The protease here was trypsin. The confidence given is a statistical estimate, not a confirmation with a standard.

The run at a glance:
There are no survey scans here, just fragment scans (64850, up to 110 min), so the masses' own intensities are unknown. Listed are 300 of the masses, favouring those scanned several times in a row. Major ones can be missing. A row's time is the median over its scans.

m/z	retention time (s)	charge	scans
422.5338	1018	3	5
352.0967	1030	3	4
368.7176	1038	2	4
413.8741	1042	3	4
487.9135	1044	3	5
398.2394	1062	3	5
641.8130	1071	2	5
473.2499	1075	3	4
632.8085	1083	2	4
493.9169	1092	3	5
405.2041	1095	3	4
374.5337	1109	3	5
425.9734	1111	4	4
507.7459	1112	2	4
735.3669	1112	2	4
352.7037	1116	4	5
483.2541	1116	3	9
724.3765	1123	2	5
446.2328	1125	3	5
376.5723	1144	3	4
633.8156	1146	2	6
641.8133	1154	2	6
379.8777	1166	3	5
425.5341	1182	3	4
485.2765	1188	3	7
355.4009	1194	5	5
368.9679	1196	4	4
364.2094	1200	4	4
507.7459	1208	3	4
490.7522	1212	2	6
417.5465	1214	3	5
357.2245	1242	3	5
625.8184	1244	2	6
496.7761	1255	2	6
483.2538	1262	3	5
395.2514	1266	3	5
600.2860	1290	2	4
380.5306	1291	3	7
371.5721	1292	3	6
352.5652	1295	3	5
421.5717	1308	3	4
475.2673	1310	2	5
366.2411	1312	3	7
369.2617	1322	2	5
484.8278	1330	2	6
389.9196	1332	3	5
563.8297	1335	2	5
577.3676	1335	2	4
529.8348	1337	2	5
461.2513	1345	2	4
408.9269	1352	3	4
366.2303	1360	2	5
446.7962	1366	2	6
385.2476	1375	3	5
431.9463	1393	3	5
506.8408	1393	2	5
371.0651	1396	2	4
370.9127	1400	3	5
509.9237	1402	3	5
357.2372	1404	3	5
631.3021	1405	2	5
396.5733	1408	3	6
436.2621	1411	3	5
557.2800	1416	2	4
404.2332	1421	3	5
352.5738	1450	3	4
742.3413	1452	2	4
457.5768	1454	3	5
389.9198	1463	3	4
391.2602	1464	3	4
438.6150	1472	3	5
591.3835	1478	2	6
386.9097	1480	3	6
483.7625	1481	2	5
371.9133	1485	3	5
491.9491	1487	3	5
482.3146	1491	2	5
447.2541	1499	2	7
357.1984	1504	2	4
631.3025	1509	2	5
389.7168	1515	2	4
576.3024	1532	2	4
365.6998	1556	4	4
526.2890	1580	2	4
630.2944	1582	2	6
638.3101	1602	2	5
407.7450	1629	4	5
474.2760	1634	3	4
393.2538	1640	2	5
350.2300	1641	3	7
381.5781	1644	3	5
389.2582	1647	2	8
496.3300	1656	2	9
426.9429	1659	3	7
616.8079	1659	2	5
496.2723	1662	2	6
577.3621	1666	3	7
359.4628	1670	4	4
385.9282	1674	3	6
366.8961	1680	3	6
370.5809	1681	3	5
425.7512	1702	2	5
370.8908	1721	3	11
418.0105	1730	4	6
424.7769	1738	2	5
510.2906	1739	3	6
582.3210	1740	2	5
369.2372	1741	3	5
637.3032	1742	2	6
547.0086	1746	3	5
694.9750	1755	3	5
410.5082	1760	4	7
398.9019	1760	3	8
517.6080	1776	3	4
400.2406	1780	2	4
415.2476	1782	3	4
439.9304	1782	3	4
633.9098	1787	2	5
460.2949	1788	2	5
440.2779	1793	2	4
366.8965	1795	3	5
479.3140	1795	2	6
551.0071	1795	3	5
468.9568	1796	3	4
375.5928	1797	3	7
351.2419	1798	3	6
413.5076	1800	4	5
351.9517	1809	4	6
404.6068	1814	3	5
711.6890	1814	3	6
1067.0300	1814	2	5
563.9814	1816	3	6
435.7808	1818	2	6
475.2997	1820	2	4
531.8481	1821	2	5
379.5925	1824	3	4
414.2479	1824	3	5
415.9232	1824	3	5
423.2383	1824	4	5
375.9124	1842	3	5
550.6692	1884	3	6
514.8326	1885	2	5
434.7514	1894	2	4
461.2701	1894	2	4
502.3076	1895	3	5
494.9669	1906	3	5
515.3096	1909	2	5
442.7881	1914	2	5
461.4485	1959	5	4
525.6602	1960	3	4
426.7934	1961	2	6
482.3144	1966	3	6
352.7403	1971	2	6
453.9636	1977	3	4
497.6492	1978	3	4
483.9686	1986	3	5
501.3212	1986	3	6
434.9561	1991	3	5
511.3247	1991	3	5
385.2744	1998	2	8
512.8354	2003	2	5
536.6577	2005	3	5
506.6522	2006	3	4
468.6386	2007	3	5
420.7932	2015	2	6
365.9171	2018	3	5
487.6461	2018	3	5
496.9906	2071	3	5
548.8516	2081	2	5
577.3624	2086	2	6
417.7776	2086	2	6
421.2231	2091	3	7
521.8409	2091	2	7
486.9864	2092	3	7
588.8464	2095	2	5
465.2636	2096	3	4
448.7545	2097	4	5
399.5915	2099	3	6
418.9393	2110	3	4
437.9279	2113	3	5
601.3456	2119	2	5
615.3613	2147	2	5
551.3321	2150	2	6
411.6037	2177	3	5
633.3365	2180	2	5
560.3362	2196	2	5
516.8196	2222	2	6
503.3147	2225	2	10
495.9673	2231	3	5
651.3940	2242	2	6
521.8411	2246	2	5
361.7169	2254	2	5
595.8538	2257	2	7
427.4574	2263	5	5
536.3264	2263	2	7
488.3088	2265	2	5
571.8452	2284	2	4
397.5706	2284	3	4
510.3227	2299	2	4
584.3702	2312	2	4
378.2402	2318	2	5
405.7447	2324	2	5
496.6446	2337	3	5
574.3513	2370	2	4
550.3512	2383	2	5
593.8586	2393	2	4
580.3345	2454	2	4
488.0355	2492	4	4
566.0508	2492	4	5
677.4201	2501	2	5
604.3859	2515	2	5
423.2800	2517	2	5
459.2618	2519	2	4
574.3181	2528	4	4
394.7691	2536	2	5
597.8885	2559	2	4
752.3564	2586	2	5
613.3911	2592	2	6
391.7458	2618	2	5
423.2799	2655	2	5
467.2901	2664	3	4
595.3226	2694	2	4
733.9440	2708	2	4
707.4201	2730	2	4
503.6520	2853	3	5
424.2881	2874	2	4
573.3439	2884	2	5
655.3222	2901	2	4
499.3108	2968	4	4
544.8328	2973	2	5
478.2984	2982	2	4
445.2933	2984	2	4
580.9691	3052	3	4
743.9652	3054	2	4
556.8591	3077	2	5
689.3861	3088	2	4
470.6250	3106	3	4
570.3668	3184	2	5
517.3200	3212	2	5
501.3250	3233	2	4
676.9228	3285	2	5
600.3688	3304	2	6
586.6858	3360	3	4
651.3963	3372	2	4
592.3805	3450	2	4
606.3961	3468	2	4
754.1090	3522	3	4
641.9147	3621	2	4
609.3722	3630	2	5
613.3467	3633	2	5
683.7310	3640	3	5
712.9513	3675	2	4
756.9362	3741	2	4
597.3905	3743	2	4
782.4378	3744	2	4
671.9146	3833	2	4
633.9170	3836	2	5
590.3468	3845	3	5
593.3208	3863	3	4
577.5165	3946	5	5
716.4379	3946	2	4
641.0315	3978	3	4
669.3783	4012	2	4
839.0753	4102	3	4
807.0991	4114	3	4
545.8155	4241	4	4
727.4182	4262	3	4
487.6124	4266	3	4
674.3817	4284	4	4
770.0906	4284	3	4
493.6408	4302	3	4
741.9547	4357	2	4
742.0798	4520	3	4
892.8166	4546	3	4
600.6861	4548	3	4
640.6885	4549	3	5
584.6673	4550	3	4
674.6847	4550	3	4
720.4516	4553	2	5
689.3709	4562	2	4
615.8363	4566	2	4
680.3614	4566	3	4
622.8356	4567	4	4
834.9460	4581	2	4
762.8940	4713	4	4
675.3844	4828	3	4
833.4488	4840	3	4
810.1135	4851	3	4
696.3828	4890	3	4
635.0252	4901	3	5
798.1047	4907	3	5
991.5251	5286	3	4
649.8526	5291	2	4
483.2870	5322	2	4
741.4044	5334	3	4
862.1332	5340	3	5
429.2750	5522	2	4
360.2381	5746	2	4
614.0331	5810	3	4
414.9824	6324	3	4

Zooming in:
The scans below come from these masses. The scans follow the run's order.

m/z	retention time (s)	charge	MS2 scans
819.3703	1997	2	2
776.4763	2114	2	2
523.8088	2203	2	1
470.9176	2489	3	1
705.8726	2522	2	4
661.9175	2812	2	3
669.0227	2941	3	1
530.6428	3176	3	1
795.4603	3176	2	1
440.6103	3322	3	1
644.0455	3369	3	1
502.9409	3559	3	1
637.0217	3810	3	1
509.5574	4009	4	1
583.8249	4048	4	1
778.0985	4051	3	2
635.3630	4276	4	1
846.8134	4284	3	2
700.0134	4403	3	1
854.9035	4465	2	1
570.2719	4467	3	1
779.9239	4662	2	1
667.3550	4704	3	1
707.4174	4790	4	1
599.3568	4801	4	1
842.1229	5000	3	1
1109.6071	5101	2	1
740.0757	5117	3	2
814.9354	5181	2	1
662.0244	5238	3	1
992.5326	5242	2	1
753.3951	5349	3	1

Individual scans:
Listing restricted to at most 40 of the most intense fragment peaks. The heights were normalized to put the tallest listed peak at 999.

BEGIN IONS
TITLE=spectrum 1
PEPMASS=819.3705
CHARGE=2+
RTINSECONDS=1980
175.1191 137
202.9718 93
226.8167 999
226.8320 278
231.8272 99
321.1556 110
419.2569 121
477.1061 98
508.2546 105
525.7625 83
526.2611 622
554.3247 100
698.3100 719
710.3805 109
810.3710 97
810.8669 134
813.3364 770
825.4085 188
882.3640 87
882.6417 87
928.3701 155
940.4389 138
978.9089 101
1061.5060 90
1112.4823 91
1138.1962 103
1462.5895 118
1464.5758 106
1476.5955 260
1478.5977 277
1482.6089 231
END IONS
Proposed sequence: [TMTpro]-NYQN[Deamidated]DGDSTYR
Assignment confidence: very high
Labelled peaks: y7 = 813.3364, y6 = 698.3100, y4 = 526.2611, b4 = 825.4085, y8 = 928.3701, b5 = 940.4389, y1 = 175.1191, p-NH3++ = 810.8669, b1 = 419.2569, y2-NH3 = 321.1556, b3 = 710.3805, y4-H2O = 508.2546, a2 = 554.3247, p-H2O++ = 810.3710, b7 = 1112.4823

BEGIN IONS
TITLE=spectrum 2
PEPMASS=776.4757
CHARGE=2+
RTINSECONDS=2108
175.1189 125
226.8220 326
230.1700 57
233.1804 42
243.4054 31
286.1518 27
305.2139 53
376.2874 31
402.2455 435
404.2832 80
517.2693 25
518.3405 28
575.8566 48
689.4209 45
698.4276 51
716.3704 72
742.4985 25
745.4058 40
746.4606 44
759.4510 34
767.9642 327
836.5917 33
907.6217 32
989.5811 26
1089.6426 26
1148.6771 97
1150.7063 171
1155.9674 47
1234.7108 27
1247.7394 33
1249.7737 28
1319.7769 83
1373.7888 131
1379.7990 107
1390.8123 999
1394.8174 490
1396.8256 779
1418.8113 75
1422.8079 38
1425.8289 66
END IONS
Proposed sequence: [TMTpro]-VK[TMTpro]AQDVQR
Assignment confidence: very high
Labelled peaks: y3 = 402.2455, p-NH3++ = 767.9642, b5 = 1150.7063, y1 = 175.1189, y7 = 1148.6771, b1 = 404.2832, y6 = 716.3704, whole tag = 305.2139, b5++ = 575.8566, b7++ = 689.4209, b2 = 836.5917, b3 = 907.6217, a1 = 376.2874, b4++ = 518.3405, b6 = 1249.7737, y2-NH3 = 286.1518, y4 = 517.2693

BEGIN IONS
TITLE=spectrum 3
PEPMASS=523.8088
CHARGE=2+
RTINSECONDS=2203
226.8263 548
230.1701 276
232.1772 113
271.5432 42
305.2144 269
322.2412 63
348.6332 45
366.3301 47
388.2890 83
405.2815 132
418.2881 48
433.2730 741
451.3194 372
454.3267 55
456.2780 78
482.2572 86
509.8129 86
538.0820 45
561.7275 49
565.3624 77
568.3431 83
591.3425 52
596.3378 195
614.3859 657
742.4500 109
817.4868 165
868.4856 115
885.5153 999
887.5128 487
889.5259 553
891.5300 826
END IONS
Proposed sequence: no confident match

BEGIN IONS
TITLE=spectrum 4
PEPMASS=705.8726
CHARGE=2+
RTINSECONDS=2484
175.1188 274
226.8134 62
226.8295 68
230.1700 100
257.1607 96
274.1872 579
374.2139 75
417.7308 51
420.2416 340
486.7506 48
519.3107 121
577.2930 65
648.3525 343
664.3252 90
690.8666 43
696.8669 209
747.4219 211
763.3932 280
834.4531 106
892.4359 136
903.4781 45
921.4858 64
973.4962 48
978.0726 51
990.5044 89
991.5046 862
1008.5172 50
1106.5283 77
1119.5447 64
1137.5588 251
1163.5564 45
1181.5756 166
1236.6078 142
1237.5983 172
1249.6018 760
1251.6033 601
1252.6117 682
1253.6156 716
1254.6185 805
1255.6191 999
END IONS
Proposed sequence: [TMTpro]-DVEVSSSEVR
Assignment confidence: very high
Labelled peaks: y9 = 991.5046, y2 = 274.1872, b3 = 648.3525, b1 = 420.2416, y7 = 763.3932, y1 = 175.1188, b8 = 1137.5588, b4 = 747.4219, p-H2O++ = 696.8669, y8 = 892.4359, b2 = 519.3107, b5 = 834.4531, y2-NH3 = 257.1607, y6 = 664.3252, b7-H2O = 990.5044, y5 = 577.2930, b8-H2O = 1119.5447, b6 = 921.4858, b7 = 1008.5172, y9-H2O = 973.4962, b6-H2O = 903.4781

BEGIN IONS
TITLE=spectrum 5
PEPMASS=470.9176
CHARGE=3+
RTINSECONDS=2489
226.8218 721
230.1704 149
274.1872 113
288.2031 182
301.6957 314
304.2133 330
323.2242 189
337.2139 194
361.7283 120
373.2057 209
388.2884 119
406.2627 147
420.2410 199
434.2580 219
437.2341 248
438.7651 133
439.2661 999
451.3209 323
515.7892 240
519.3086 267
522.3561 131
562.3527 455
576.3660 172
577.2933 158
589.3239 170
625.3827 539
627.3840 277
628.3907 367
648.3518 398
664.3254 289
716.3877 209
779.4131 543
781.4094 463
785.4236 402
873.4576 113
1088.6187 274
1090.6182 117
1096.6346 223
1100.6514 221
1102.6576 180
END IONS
The same neutral mass as scan 4, in a different charge state and at about the same time. Recurring here: scan 4's b1, b2, b3, y2, y5 and y6.
Proposed sequence: [TMTpro]-DVEVSSSEVR
Assignment confidence: high
Labelled peaks: b3 = 648.3518, y6 = 664.3254, b2 = 519.3086, b1 = 420.2410, y5 = 577.2933, y2 = 274.1872

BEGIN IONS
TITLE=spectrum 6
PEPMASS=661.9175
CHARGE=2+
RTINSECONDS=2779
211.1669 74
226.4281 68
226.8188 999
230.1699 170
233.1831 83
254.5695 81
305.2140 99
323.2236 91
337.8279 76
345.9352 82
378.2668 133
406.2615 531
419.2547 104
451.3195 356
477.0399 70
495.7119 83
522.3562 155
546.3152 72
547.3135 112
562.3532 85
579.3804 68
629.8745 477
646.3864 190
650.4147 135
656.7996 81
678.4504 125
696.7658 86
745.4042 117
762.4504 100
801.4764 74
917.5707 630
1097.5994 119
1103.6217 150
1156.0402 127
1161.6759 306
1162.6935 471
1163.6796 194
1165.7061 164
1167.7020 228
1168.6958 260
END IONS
Proposed sequence: [TMTpro]-TLGPQAK[TMTpro]
Assignment confidence: very low
Labelled peaks: y6 = 917.5707, b1 = 406.2615, y1 = 451.3195, y2 = 522.3562, y3 = 650.4147, a1 = 378.2668, whole tag = 305.2140, b5 = 801.4764

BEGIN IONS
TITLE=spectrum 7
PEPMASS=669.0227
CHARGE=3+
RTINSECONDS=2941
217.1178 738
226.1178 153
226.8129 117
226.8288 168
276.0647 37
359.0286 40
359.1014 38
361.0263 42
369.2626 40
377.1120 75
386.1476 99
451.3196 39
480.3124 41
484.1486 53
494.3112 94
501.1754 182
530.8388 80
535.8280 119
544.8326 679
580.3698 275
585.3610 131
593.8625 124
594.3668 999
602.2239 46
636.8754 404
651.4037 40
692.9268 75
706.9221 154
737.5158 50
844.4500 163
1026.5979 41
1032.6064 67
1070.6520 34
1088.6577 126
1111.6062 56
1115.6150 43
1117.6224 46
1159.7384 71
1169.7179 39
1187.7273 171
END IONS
Proposed sequence: [TMTpro]-K[TMTpro]SYTVPQC[Carbamidomethyl]DTPT
Assignment confidence: very high
Labelled peaks: b5++ = 594.3668, y2 = 217.1178, b4++ = 544.8326, internal PQC[Carbamidomethyl]D = 501.1754, b5 = 1187.7273, b9++ = 844.4500, b7++ = 706.9221, internal PQ = 226.1178, b5-H2O++ = 585.3610, b4 = 1088.6577, b4-H2O++ = 535.8280, internal PQC[Carbamidomethyl] = 386.1476, b3++ = 494.3112, internal C[Carbamidomethyl]DT = 377.1120, a5 = 1159.7384, b1 = 737.5158, internal PQC[Carbamidomethyl]DT = 602.2239, b1++ = 369.2626, b5-H2O = 1169.7179, internal C[Carbamidomethyl]DT-H2O = 359.1014, internal C[Carbamidomethyl]D = 276.0647, b4-H2O = 1070.6520

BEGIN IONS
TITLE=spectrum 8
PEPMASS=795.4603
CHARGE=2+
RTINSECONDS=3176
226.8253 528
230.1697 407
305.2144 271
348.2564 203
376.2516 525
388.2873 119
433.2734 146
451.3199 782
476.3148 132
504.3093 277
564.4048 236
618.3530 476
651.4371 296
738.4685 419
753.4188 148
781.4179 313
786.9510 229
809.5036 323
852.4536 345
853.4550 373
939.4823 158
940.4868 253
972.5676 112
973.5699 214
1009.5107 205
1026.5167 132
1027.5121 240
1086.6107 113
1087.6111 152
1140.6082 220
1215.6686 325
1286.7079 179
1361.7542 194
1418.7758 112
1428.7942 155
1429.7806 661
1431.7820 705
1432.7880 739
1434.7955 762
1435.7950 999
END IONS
Proposed sequence: [TMTpro]-AGANYASSLK[TMTpro]
Assignment confidence: very high
Labelled peaks: y1 = 451.3199, b1 = 376.2516, b4 = 618.3530, y4 = 738.4685, b6 isotope = 853.4550, b6 = 852.4536, y5 = 809.5036, b5 = 781.4179, y3 = 651.4371, b3 = 504.3093, whole tag = 305.2144, y2 = 564.4048, p-NH3++ = 786.9510, a1 = 348.2564, b7 = 939.4823, y7 isotope = 1087.6111, a5 = 753.4188, b2 = 433.2734, a3 = 476.3148, b8 = 1026.5167, y7 = 1086.6107, y6 = 972.5676

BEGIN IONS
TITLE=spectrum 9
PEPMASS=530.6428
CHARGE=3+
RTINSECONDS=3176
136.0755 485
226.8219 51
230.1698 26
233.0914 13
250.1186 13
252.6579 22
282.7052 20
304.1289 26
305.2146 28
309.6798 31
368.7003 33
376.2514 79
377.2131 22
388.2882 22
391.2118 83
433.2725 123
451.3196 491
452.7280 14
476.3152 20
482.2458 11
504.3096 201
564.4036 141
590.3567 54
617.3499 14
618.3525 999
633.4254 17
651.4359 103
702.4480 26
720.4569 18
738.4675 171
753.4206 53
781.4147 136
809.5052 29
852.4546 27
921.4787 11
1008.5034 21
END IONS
The same neutral mass as scan 8, in a different charge state and at about the same time. Recurring here: scan 8's b4, b5, b6, y1, y2, y3, y4 and y5.
Proposed sequence: [TMTpro]-AGANYASSLK[TMTpro]
Assignment confidence: very high
Labelled peaks: b4 = 618.3525, y1 = 451.3196, immonium Y = 136.0755, b3 = 504.3096, y4 = 738.4675, y2 = 564.4036, b5 = 781.4147, b2 = 433.2725, y3 = 651.4359, b1 = 376.2514, a4 = 590.3567, a5 = 753.4206, y5 = 809.5052, whole tag = 305.2146, b6 = 852.4546, b8-H2O = 1008.5034, a3 = 476.3152, y2++ = 282.7052, y4-H2O = 720.4569, y3-H2O = 633.4254, b7-H2O = 921.4787

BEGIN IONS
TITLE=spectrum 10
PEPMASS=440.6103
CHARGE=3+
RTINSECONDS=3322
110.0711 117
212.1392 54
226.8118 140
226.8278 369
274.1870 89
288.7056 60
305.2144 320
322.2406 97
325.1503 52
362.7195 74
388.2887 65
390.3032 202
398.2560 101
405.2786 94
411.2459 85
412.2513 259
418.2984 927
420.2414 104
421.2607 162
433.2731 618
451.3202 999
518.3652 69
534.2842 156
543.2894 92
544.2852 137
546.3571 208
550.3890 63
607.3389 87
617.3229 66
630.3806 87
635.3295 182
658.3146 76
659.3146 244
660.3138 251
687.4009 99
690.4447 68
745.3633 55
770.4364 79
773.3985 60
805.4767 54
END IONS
Proposed sequence: [TMTpro]-LPDGT[Dehydrated]VK[TMTpro]
Assignment confidence: high
Labelled peaks: y1 = 451.3202, b1 = 418.2984, whole tag = 305.2144, a1 = 390.3032, b4 = 687.4009, b3 = 630.3806, b5 = 770.4364, y4 = 690.4447, y2 = 550.3890, y5 = 805.4767

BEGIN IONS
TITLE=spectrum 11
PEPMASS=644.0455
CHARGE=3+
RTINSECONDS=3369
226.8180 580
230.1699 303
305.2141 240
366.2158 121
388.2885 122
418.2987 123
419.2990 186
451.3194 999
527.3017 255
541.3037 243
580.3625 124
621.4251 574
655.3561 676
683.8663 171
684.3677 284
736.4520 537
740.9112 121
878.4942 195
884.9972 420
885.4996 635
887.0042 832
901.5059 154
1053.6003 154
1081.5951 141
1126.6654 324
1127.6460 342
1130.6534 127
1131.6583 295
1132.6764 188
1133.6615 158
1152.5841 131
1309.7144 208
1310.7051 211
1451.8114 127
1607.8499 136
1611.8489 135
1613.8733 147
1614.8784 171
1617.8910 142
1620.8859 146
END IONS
Proposed sequence: [TMTpro]-RTPTGTYIDGIK[TMTpro]
Assignment confidence: high
Labelled peaks: y1 = 451.3194, b9++ = 655.3561, y3 = 621.4251, y4 = 736.4520, b10++ isotope = 684.3677, b7++ = 541.3037, whole tag = 305.2141, b9 = 1309.7144, b10++ = 683.8663, b6-NH3 = 901.5059, a7 = 1053.6003, b7 = 1081.5951, y11-H2O = 1451.8114

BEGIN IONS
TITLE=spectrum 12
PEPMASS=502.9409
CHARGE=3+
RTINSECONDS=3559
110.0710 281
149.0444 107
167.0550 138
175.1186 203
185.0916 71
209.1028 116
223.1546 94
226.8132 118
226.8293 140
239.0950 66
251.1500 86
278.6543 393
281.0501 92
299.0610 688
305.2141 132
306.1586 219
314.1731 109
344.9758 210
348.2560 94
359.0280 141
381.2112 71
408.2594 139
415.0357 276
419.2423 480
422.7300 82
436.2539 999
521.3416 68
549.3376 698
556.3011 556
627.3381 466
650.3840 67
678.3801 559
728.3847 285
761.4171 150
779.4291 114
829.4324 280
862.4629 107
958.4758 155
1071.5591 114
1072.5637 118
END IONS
Proposed sequence: [TMTpro]-MLETTAHIMR
Assignment confidence: very high
Labelled peaks: b1 = 436.2539, b2 = 549.3376, b3 = 678.3801, y4 = 556.3011, y3 = 419.2423, y5 = 627.3381, y4++ = 278.6543, y6 = 728.3847, immonium H = 110.0710, y7 = 829.4324, y2 = 306.1586, y1 = 175.1186, y8 = 958.4758, b4-H2O = 761.4171, a1 = 408.2594, whole tag = 305.2141, y9 isotope = 1072.5637, internal AH = 209.1028, y9 = 1071.5591, b4 = 779.4291, y5++ = 314.1731, b5-H2O = 862.4629, internal HI-CO = 223.1546, internal HI = 251.1500, a2 = 521.3416, a3 = 650.3840

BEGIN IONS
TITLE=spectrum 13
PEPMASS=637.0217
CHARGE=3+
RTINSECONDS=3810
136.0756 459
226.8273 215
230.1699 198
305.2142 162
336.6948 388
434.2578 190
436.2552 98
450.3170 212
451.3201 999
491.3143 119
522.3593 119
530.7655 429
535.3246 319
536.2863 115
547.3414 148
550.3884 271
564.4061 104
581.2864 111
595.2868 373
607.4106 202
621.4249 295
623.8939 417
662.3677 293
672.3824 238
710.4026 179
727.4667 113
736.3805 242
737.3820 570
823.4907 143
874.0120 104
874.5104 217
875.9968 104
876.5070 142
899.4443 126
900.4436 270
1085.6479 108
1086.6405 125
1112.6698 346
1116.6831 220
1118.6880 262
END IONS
Proposed sequence: [TMTpro]-MVHLC[Carbamidomethyl]DEVAVK[TMTpro]
Assignment confidence: very high
Labelled peaks: y1 = 451.3201, b6++ = 530.7655, b3++ = 336.6948, b7++ = 595.2868, b2 = 535.3246, y3 = 621.4249, y2 = 550.3884, b3 = 672.3824, whole tag = 305.2142, b1 = 436.2552

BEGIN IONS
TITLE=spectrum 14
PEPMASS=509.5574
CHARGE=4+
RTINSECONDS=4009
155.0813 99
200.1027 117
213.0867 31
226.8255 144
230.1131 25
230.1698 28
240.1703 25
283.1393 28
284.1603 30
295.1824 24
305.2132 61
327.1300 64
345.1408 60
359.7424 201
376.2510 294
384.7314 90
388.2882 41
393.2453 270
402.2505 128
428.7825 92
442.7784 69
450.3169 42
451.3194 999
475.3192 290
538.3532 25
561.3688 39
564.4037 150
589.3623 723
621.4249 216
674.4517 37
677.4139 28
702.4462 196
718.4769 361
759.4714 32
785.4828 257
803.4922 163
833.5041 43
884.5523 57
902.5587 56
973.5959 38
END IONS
Proposed sequence: [TMTpro]-AVNLTVAQTDPGIK[TMTpro]
Assignment confidence: very high
Labelled peaks: y1 = 451.3194, b3 = 589.3623, y4 = 718.4769, b1 = 376.2510, b2 = 475.3192, b5-H2O = 785.4828, y3 = 621.4249, y4++ = 359.7424, b4 = 702.4462, b5 = 803.4922, y2 = 564.4037, internal AQ = 200.1027, internal PG = 155.0813, internal QTD-H2O = 327.1300, whole tag = 305.2132, internal QTD = 345.1408, b6-H2O = 884.5523, b6 = 902.5587, y5 = 833.5041, a3 = 561.3688, b7 = 973.5959, a4 = 674.4517, internal DP = 213.0867, internal QT = 230.1131

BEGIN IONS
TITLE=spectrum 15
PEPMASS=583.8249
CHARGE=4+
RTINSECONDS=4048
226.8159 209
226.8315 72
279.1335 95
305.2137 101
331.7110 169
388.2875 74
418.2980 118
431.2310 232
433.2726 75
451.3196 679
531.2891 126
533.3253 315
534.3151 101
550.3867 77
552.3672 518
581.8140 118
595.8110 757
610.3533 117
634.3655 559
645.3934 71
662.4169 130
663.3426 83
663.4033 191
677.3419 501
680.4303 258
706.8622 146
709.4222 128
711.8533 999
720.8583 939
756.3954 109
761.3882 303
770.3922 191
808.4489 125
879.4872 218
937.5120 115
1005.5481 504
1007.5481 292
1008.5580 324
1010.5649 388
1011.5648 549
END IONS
Proposed sequence: [TMTpro]-RMPGDLSEYSVIQTK[TMTpro]
Assignment confidence: very high
Labelled peaks: b10-H2O++ = 711.8533, b10++ = 720.8583, b8++ = 595.8110, y1 = 451.3196, y2 = 552.3672, b9++ = 677.3419, b11-H2O++ = 761.3882, y3 = 680.4303, b5++ = 431.2310, y3-NH3 = 663.4033, b11++ = 770.3922, y3-H2O++ = 331.7110, y3-H2O = 662.4169, b7++ = 531.2891, whole tag = 305.2137

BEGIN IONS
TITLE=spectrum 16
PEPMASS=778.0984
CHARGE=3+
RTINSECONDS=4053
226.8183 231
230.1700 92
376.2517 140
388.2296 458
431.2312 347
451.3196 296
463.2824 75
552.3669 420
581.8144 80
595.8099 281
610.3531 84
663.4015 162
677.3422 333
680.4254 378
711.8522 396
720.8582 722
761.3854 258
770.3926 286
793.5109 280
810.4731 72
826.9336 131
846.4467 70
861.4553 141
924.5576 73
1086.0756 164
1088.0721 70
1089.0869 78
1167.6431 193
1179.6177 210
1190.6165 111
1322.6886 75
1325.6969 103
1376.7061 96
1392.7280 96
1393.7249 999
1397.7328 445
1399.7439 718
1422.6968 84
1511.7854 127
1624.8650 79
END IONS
Same neutral mass as scan 15, in a different charge state and at about the same time. Shared peaks include scan 15's b5++, b8++, b9++, b10++, b11++, y1, y2 and y3.
Proposed sequence: [TMTpro]-RMPGDLSEYSVIQTK[TMTpro]
Assignment confidence: very high
Labelled peaks: b10++ = 720.8582, y2 = 552.3669, b10-H2O++ = 711.8522, y3 = 680.4254, b5++ = 431.2312, b9++ = 677.3422, y1 = 451.3196, b11++ = 770.3926, b8++ = 595.8099, y4 = 793.5109, b11-H2O++ = 761.3854, y3-NH3 = 663.4015, b5 = 861.4553, b12++ = 826.9336, b8 = 1190.6165, b10-H2O = 1422.6968

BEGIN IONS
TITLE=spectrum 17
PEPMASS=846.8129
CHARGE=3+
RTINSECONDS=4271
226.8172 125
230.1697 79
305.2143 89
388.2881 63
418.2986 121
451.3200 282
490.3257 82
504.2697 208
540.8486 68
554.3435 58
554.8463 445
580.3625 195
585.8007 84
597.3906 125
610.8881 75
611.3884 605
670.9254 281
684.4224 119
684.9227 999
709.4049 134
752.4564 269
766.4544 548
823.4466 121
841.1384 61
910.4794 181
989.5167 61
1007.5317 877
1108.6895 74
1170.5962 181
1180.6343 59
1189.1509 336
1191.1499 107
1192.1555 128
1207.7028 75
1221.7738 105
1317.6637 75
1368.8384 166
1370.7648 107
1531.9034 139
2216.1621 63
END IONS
Proposed sequence: [TMTpro]-IK[TMTpro]EELFYPSNEEK[TMTpro]
Assignment confidence: very high
Labelled peaks: b6++ = 684.9227, y6 = 1007.5317, b5++ = 611.3884, b7++ = 766.4544, b4++ = 554.8463, y1 = 451.3200, y6++ = 504.2697, y2 = 580.3625, y5 = 910.4794, y7 = 1170.5962, b6 = 1368.8384, b7 = 1531.9034, y3 = 709.4049, y4 = 823.4466, b1 = 418.2986, b5 = 1221.7738, whole tag = 305.2143, y7++ = 585.8007, b3++ = 490.3257, y8 = 1317.6637, b4 = 1108.6895, y6-H2O = 989.5167, p-NH3+++ = 841.1384

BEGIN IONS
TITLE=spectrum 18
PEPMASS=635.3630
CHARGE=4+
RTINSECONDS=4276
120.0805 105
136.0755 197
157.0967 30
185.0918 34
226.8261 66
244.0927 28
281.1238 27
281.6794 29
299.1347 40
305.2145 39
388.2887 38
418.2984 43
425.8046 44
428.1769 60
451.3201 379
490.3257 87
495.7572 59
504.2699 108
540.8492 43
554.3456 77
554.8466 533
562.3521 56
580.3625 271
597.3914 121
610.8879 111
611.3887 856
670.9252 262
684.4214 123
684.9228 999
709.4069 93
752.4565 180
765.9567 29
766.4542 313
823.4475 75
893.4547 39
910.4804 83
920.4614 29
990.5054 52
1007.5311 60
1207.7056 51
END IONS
The same neutral mass as scan 17, at another charge and at about the same time. Shared peaks include scan 17's b7++, y1, y2, y3, y4, y5, y6 and y6++.
Proposed sequence: [TMTpro]-IK[TMTpro]EELFYPSNEEK[TMTpro]
Assignment confidence: very high
Labelled peaks: b6++ = 684.9228, b5++ = 611.3887, b4++ = 554.8466, y1 = 451.3201, b7++ = 766.4542, y2 = 580.3625, immonium Y = 136.0755, y6++ = 504.2699, immonium F = 120.0805, y3 = 709.4069, b3++ = 490.3257, y5 = 910.4804, y4 = 823.4475, internal PSNE = 428.1769, y6 = 1007.5311, y6-NH3++ = 495.7572, y2-H2O = 562.3521, y6-NH3 = 990.5054, b2++ = 425.8046, b1 = 418.2984, internal PSN = 299.1347, whole tag = 305.2145, y5-NH3 = 893.4547, internal PS = 185.0918, internal PS-CO = 157.0967, y2-H2O++ = 281.6794, internal NE = 244.0927, internal PSN-H2O = 281.1238

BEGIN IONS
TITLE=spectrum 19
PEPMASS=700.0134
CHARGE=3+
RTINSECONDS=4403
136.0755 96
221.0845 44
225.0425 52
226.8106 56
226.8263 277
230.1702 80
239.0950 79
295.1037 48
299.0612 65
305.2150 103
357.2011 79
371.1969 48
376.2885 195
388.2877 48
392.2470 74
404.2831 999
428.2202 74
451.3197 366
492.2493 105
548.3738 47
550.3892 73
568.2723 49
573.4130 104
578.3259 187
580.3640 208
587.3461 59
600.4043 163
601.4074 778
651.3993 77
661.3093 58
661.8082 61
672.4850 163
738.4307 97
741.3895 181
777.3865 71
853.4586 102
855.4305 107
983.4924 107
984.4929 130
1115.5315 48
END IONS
Proposed sequence: [TMTpro]-SWYNQMMDSAEK[TMTpro]
Assignment confidence: very high
Labelled peaks: y1 = 451.3197, y2 = 580.3640, b2 = 578.3259, b3 = 741.3895, y6 = 984.4929, b5 = 983.4924, b4 = 855.4305, whole tag = 305.2150, y5 = 853.4586, y4 = 738.4307, immonium Y = 136.0755, y3 = 651.3993, b1 = 392.2470, y7 = 1115.5315

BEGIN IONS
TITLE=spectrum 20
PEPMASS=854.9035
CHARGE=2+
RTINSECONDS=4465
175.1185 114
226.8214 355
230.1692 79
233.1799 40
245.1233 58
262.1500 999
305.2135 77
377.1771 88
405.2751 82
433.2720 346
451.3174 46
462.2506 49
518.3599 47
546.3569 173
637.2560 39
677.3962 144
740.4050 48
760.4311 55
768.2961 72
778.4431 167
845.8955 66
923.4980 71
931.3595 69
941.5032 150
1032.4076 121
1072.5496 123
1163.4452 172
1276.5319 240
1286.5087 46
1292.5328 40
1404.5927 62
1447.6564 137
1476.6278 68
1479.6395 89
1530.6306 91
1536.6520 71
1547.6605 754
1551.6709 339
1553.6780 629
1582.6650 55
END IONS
Proposed sequence: [TMTpro]-QLMTYMMEDSR
Assignment confidence: very high
Labelled peaks: y2 = 262.1500, b1 = 433.2720, y10 = 1276.5319, b2 = 546.3569, y9 = 1163.4452, b4 = 778.4431, b5 = 941.5032, b3 = 677.3962, b9 = 1447.6564, b6 = 1072.5496, y8 = 1032.4076, y1 = 175.1185, y3 = 377.1771, a1 = 405.2751, whole tag = 305.2135, y6 = 768.2961, b5-H2O = 923.4980, y7 = 931.3595, p-H2O++ = 845.8955, y2-NH3 = 245.1233, b4-H2O = 760.4311, a2 = 518.3599, y5 = 637.2560

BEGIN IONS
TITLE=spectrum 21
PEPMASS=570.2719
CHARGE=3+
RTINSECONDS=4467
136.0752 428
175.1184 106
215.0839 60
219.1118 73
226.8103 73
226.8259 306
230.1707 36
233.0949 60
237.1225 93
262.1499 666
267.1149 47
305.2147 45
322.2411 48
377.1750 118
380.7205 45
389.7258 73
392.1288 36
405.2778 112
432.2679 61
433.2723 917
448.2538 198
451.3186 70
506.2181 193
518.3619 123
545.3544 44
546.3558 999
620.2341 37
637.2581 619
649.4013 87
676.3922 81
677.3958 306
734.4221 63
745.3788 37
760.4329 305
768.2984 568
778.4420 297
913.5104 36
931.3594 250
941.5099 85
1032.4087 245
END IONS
The same neutral mass as scan 20, at another charge and at about the same time. Recurring here: that scan's b5, y1, y2, y3, y5, y6, y7 and y8.
Proposed sequence: [TMTpro]-QLMTYMMEDSR
Assignment confidence: very high
Labelled peaks: b2 = 546.3558, b1 = 433.2723, y2 = 262.1499, y5 = 637.2581, y6 = 768.2984, immonium Y = 136.0752, b3 = 677.3958, b4-H2O = 760.4329, b4 = 778.4420, y7 = 931.3594, y8 = 1032.4087, y4 = 506.2181, a2 = 518.3619, y3 = 377.1750, a1 = 405.2778, y1 = 175.1184, a3 = 649.4013, b5 = 941.5099, internal MT = 233.0949, internal MT-H2O = 215.0839, whole tag = 305.2147, y5-NH3 = 620.2341, a5 = 913.5104, internal MME = 392.1288

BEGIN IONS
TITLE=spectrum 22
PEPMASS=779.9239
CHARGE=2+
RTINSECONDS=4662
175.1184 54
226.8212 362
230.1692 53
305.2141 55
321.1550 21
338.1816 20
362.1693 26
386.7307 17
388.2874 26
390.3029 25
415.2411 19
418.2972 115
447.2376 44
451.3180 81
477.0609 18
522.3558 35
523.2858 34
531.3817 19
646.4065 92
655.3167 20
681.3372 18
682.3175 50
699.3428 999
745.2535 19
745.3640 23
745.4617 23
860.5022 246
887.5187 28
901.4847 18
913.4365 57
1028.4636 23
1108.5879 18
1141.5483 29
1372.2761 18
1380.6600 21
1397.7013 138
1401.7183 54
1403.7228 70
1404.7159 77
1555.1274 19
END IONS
Proposed sequence: [TMTpro]-LLDVDPYTYR
Assignment confidence: very high
Labelled peaks: y5 = 699.3428, b5 = 860.5022, b1 = 418.2972, b3 = 646.4065, y7 = 913.4365, whole tag = 305.2141, y1 = 175.1184, y5-NH3 = 682.3175, y9 = 1141.5483, internal PYT = 362.1693, a1 = 390.3029, y8 = 1028.4636, y2-NH3 = 321.1550, y2 = 338.1816, b2 = 531.3817, y5-H2O = 681.3372

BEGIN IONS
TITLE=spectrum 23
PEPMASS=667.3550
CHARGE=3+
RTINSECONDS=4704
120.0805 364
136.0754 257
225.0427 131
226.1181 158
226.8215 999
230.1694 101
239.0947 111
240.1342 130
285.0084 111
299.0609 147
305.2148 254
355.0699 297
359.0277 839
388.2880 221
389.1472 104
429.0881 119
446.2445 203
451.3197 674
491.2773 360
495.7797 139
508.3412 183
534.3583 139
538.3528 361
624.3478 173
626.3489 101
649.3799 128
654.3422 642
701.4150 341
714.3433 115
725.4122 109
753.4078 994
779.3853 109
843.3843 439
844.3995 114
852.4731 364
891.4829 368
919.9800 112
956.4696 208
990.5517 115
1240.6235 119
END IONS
Proposed sequence: [TMTpro]-M[Oxidation]FDEIETLYSK[TMTpro]
Assignment confidence: very high
Labelled peaks: y1 = 451.3197, b4 = 843.3843, immonium F = 120.0805, y2 = 538.3528, y3 = 701.4150, immonium Y = 136.0754, whole tag = 305.2148, b5 = 956.4696, b3 = 714.3433, b4-CH4SO = 779.3853

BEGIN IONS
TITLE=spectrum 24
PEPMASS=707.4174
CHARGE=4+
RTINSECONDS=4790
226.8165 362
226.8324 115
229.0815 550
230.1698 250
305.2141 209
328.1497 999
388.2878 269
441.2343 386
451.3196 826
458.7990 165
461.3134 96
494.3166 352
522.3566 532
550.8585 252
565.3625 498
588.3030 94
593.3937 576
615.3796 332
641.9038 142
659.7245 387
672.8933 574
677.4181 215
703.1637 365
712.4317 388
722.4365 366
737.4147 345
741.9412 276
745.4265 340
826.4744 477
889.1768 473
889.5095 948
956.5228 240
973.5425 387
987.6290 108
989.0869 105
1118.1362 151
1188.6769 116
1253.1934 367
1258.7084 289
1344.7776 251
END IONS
Proposed sequence: [TMTpro]-RQLLTALEDEAK[TMTpro]QEAAK[TMTpro]
Assignment confidence: very high
Labelled peaks: y1 = 451.3196, y3 = 593.3937, b9++ = 672.8933, y2 = 522.3566, b12+++ = 659.7245, y4 = 722.4365, p-NH3++++ = 703.1637, b6++ = 494.3166, b10++ = 737.4147, b14+++ = 745.4265, b8++ = 615.3796, y8++ = 741.9412, b7++ = 550.8585, b9 = 1344.7776, y7++ = 677.4181, whole tag = 305.2141, b5++ = 458.7990, y6++ = 641.9038, b16++ = 1188.6769, b6 = 987.6290, b12++ = 989.0869, b1 = 461.3134

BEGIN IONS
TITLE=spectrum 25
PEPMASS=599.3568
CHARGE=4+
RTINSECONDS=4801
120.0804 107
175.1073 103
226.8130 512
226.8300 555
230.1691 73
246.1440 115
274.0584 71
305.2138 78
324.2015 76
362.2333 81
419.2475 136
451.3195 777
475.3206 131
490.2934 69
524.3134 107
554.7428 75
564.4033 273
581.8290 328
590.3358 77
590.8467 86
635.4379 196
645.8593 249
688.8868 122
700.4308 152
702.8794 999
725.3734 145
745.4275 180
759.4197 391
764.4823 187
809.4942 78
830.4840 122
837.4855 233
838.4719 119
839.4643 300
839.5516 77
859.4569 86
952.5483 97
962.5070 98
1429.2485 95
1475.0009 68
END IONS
Proposed sequence: [TMTpro]-GLPQHPIDQNLIEALK[TMTpro]
Assignment confidence: very high
Labelled peaks: b10++ = 702.8794, y1 = 451.3195, b11++ = 759.4197, b8++ = 581.8290, y2 = 564.4033, b9++ = 645.8593, b5 = 837.4855, y3 = 635.4379, y4 = 764.4823, b4 = 700.4308, b5++ = 419.2475, b2 = 475.3206, b7++ = 524.3134, b1 = 362.2333, a5 = 809.4942, whole tag = 305.2138

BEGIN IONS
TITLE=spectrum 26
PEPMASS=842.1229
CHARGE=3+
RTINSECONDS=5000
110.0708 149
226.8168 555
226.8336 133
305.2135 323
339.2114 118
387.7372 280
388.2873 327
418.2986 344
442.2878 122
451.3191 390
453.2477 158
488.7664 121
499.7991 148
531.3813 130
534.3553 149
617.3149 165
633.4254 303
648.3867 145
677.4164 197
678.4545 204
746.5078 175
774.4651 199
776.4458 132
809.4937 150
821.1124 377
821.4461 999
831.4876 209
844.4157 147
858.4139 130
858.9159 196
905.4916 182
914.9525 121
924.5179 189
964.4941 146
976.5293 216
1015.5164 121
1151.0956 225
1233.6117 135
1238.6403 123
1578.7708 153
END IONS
Proposed sequence: [TMTpro]-ILFMDEGQVVEQGPPEK[TMTpro]
Assignment confidence: very high
Labelled peaks: y1 = 451.3191, b1 = 418.2986, whole tag = 305.2135, y4++ = 387.7372, y5 = 831.4876, b3 = 678.4545, y4 = 774.4651, y3 = 677.4164, b5 = 924.5179, b4 = 809.4937, b2 = 531.3813, b8 = 1238.6403, y14-H2O++ = 914.9525, y3++ = 339.2114

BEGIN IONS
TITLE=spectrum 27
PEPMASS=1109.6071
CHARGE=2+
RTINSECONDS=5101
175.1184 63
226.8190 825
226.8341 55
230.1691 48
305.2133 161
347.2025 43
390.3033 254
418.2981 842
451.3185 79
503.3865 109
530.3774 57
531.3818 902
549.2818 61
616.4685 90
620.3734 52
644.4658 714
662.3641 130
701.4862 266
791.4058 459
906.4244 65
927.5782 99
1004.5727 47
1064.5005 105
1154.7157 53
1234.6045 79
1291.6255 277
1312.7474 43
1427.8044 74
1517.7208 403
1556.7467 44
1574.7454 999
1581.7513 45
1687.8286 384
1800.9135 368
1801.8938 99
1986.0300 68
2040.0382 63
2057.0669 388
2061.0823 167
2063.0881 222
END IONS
Proposed sequence: [TMTpro]-LLIGPEGGLSADEIAMTAR
Assignment confidence: very high
Labelled peaks: y16 = 1574.7454, b2 = 531.3818, b1 = 418.2981, b3 = 644.4658, y7 = 791.4058, y15 = 1517.7208, y17 = 1687.8286, y18 = 1800.9135, y13 = 1291.6255, b4 = 701.4862, a1 = 390.3033, whole tag = 305.2133, y6 = 662.3641, a2 = 503.3865, y10 = 1064.5005, b6 = 927.5782, a3 = 616.4685, y12 = 1234.6045, b12 = 1427.8044, y8 = 906.4244, y1 = 175.1184, y5 = 549.2818, b9 = 1154.7157, y16-H2O = 1556.7467, y3 = 347.2025

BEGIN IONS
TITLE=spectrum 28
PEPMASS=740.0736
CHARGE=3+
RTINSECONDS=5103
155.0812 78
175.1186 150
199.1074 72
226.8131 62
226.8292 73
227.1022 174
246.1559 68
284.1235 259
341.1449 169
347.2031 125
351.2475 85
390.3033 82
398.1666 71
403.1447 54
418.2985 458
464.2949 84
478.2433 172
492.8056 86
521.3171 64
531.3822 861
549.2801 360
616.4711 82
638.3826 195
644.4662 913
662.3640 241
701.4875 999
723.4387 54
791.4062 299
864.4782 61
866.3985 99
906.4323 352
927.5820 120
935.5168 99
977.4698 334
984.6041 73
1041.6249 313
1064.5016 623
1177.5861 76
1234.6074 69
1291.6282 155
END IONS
The same neutral mass as scan 27, in a different charge state and at about the same time. Recurring here: scan 27's y3, y5, y6, y7, y8, y10, y12 and y13.
Proposed sequence: [TMTpro]-LLIGPEGGLSADEIAMTAR
Assignment confidence: very high
Labelled peaks: b4 = 701.4875, b3 = 644.4662, b2 = 531.3822, y10 = 1064.5016, b1 = 418.2985, y5 = 549.2801, y8 = 906.4323, y9 = 977.4698, b8 = 1041.6249, y7 = 791.4062, internal GPE = 284.1235, y6 = 662.3640, internal PE = 227.1022, y4 = 478.2433, internal GPEG = 341.1449, y13 = 1291.6282, y1 = 175.1186, y3 = 347.2031, b6 = 927.5820, a3 = 616.4711, a1 = 390.3033, internal GP = 155.0812, y11 = 1177.5861, b7 = 984.6041, internal PE-CO = 199.1074, y12 = 1234.6074, y2 = 246.1559, internal SADE = 403.1447
Further peaks fit a co-eluting peptide: [TMTpro]-IGYPEAFASLYQAEAER [z=3] - b3 = 638.3826, b5 = 864.4782, y7 = 866.3985, b6 = 935.5168

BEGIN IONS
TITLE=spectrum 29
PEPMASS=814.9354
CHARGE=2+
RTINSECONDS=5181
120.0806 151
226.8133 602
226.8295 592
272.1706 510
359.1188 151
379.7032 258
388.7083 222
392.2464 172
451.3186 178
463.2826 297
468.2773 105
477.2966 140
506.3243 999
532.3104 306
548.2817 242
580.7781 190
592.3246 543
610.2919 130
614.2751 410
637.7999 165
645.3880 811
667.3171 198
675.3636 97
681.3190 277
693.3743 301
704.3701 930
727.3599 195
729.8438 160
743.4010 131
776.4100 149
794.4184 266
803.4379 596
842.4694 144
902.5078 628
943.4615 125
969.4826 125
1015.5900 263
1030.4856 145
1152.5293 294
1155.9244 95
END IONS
Proposed sequence: [TMTpro]-SAC[Trioxidation]IVVGVFEPR
Assignment confidence: high
Labelled peaks: y6 = 704.3701, y8 = 902.5078, y7 = 803.4379, y2 = 272.1706, b3 = 614.2751, b2 = 463.2826, y9 = 1015.5900, y4 = 548.2817, b4 = 727.3599, b1 = 392.2464, immonium F = 120.0806

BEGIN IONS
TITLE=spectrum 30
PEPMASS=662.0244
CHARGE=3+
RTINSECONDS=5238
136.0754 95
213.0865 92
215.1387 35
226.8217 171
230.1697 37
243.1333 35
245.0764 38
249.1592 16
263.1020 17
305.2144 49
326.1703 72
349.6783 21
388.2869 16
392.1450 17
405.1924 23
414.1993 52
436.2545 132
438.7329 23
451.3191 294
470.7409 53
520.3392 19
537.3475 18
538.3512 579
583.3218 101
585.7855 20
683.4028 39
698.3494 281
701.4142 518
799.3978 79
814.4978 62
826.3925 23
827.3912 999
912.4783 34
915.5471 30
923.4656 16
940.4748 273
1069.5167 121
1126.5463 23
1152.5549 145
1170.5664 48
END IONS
Relative to scan 23, the neutral mass is about 15.99 Da lighter. Recurring here: that scan's y1, y2 and y3. Moved by the same mass: that scan's b3 to 698.3494, b4 to 827.3912, b5 to 940.4748.
Proposed sequence: [TMTpro]-MFDEIETLYSK[TMTpro]
Assignment confidence: very high
Labelled peaks: b4 = 827.3912, y2 = 538.3512, y3 = 701.4142, y1 = 451.3191, b3 = 698.3494, b5 = 940.4748, b7-H2O = 1152.5549, b1 = 436.2545, b6 = 1069.5167, b2 = 583.3218, immonium Y = 136.0754, a4 = 799.3978, y4 = 814.4978, whole tag = 305.2144, b7 = 1170.5664, y3-H2O = 683.4028, internal DE = 245.0764, internal TL = 215.1387, internal EI = 243.1333, a5 = 912.4783, y5 = 915.5471, y2-H2O = 520.3392, internal FD = 263.1020, internal FDE = 392.1450

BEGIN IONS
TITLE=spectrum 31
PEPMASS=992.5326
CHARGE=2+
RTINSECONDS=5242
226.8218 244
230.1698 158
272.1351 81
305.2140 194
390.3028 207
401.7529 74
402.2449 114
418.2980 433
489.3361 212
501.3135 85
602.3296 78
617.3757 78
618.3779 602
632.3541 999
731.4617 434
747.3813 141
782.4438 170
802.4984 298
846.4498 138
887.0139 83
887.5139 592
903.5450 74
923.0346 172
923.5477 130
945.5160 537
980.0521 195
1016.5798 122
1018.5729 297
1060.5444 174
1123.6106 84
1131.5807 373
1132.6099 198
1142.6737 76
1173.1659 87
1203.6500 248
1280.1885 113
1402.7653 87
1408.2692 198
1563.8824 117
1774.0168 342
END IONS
Proposed sequence: [TMTpro]-MFDEIETLYSK[TMTpro]
Assignment confidence: low
Labelled peaks: whole tag = 305.2140
Further peaks fit a co-eluting peptide: [TMTpro]-IAEIATDNAPIK[TMTpro]ADVVDMVINR [z=3] - y3 = 402.2449, b2 = 489.3361, y4 = 501.3135, b3 = 618.3779, y5 = 632.3541, b4 = 731.4617, y6 = 747.3813, b5 = 802.4984, y7 = 846.4498, b6 = 903.5450, y8 = 945.5160, b7 = 1018.5729, y9 = 1060.5444, y10 = 1131.5807, b8 = 1132.6099, b9 = 1203.6500, y11 = 1563.8824, y13 = 1774.0168

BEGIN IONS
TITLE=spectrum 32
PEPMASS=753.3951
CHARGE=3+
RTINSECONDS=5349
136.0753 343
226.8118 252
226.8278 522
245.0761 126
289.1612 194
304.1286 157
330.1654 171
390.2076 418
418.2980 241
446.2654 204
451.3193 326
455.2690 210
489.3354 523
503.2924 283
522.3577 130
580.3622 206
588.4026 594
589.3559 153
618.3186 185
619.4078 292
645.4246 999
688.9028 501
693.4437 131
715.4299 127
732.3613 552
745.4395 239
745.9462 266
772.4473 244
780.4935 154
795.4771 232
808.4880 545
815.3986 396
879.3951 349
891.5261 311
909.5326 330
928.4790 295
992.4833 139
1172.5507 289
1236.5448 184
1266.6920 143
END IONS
Proposed sequence: [TMTpro]-LAVGYTLDELM[Oxidation]NDITGGR
Assignment confidence: very high
Labelled peaks: b4 = 645.4246, b3 = 588.4026, y7 = 732.3613, b5 = 808.4880, b2 = 489.3354, y4 = 390.2076, y8-CH4SO = 815.3986, y8 = 879.3951, immonium Y = 136.0753, b6 = 909.5326, b6-H2O = 891.5261, y9-CH4SO = 928.4790, y11-CH4SO = 1172.5507, y5 = 503.2924, b1 = 418.2980, y3 = 289.1612, y6 = 618.3186, y11 = 1236.5448, internal TLD = 330.1654, a5 = 780.4935, b9 = 1266.6920, y9 = 992.4833, internal DE = 245.0761

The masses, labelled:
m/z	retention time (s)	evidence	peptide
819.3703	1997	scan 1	[TMTpro]-NYQN[Deamidated]DGDSTYR
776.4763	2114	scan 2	[TMTpro]-VK[TMTpro]AQDVQR
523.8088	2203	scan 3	no label
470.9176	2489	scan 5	[TMTpro]-DVEVSSSEVR
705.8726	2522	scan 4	[TMTpro]-DVEVSSSEVR
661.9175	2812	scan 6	[TMTpro]-TLGPQAK[TMTpro] (only a guess)
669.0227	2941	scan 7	[TMTpro]-K[TMTpro]SYTVPQC[Carbamidomethyl]DTPT
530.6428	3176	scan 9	[TMTpro]-AGANYASSLK[TMTpro]
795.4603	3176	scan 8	[TMTpro]-AGANYASSLK[TMTpro]
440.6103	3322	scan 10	[TMTpro]-LPDGT[Dehydrated]VK[TMTpro]
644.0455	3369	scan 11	[TMTpro]-RTPTGTYIDGIK[TMTpro]
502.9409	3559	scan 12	[TMTpro]-MLETTAHIMR
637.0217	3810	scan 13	[TMTpro]-MVHLC[Carbamidomethyl]DEVAVK[TMTpro]
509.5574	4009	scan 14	[TMTpro]-AVNLTVAQTDPGIK[TMTpro]
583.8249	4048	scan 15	[TMTpro]-RMPGDLSEYSVIQTK[TMTpro]
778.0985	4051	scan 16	[TMTpro]-RMPGDLSEYSVIQTK[TMTpro]
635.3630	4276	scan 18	[TMTpro]-IK[TMTpro]EELFYPSNEEK[TMTpro]
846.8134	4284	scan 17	[TMTpro]-IK[TMTpro]EELFYPSNEEK[TMTpro]
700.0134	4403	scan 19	[TMTpro]-SWYNQMMDSAEK[TMTpro]
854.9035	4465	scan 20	[TMTpro]-QLMTYMMEDSR
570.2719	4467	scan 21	[TMTpro]-QLMTYMMEDSR
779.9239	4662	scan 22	[TMTpro]-LLDVDPYTYR
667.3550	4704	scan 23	[TMTpro]-M[Oxidation]FDEIETLYSK[TMTpro]
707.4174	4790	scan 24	[TMTpro]-RQLLTALEDEAK[TMTpro]QEAAK[TMTpro]
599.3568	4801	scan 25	[TMTpro]-GLPQHPIDQNLIEALK[TMTpro]
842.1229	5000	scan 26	[TMTpro]-ILFMDEGQVVEQGPPEK[TMTpro]
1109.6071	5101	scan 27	[TMTpro]-LLIGPEGGLSADEIAMTAR
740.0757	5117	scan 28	[TMTpro]-LLIGPEGGLSADEIAMTAR
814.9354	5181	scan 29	[TMTpro]-SAC[Trioxidation]IVVGVFEPR
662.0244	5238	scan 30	[TMTpro]-MFDEIETLYSK[TMTpro]
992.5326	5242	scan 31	[TMTpro]-MFDEIETLYSK[TMTpro] (uncertain)
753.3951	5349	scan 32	[TMTpro]-LAVGYTLDELM[Oxidation]NDITGGR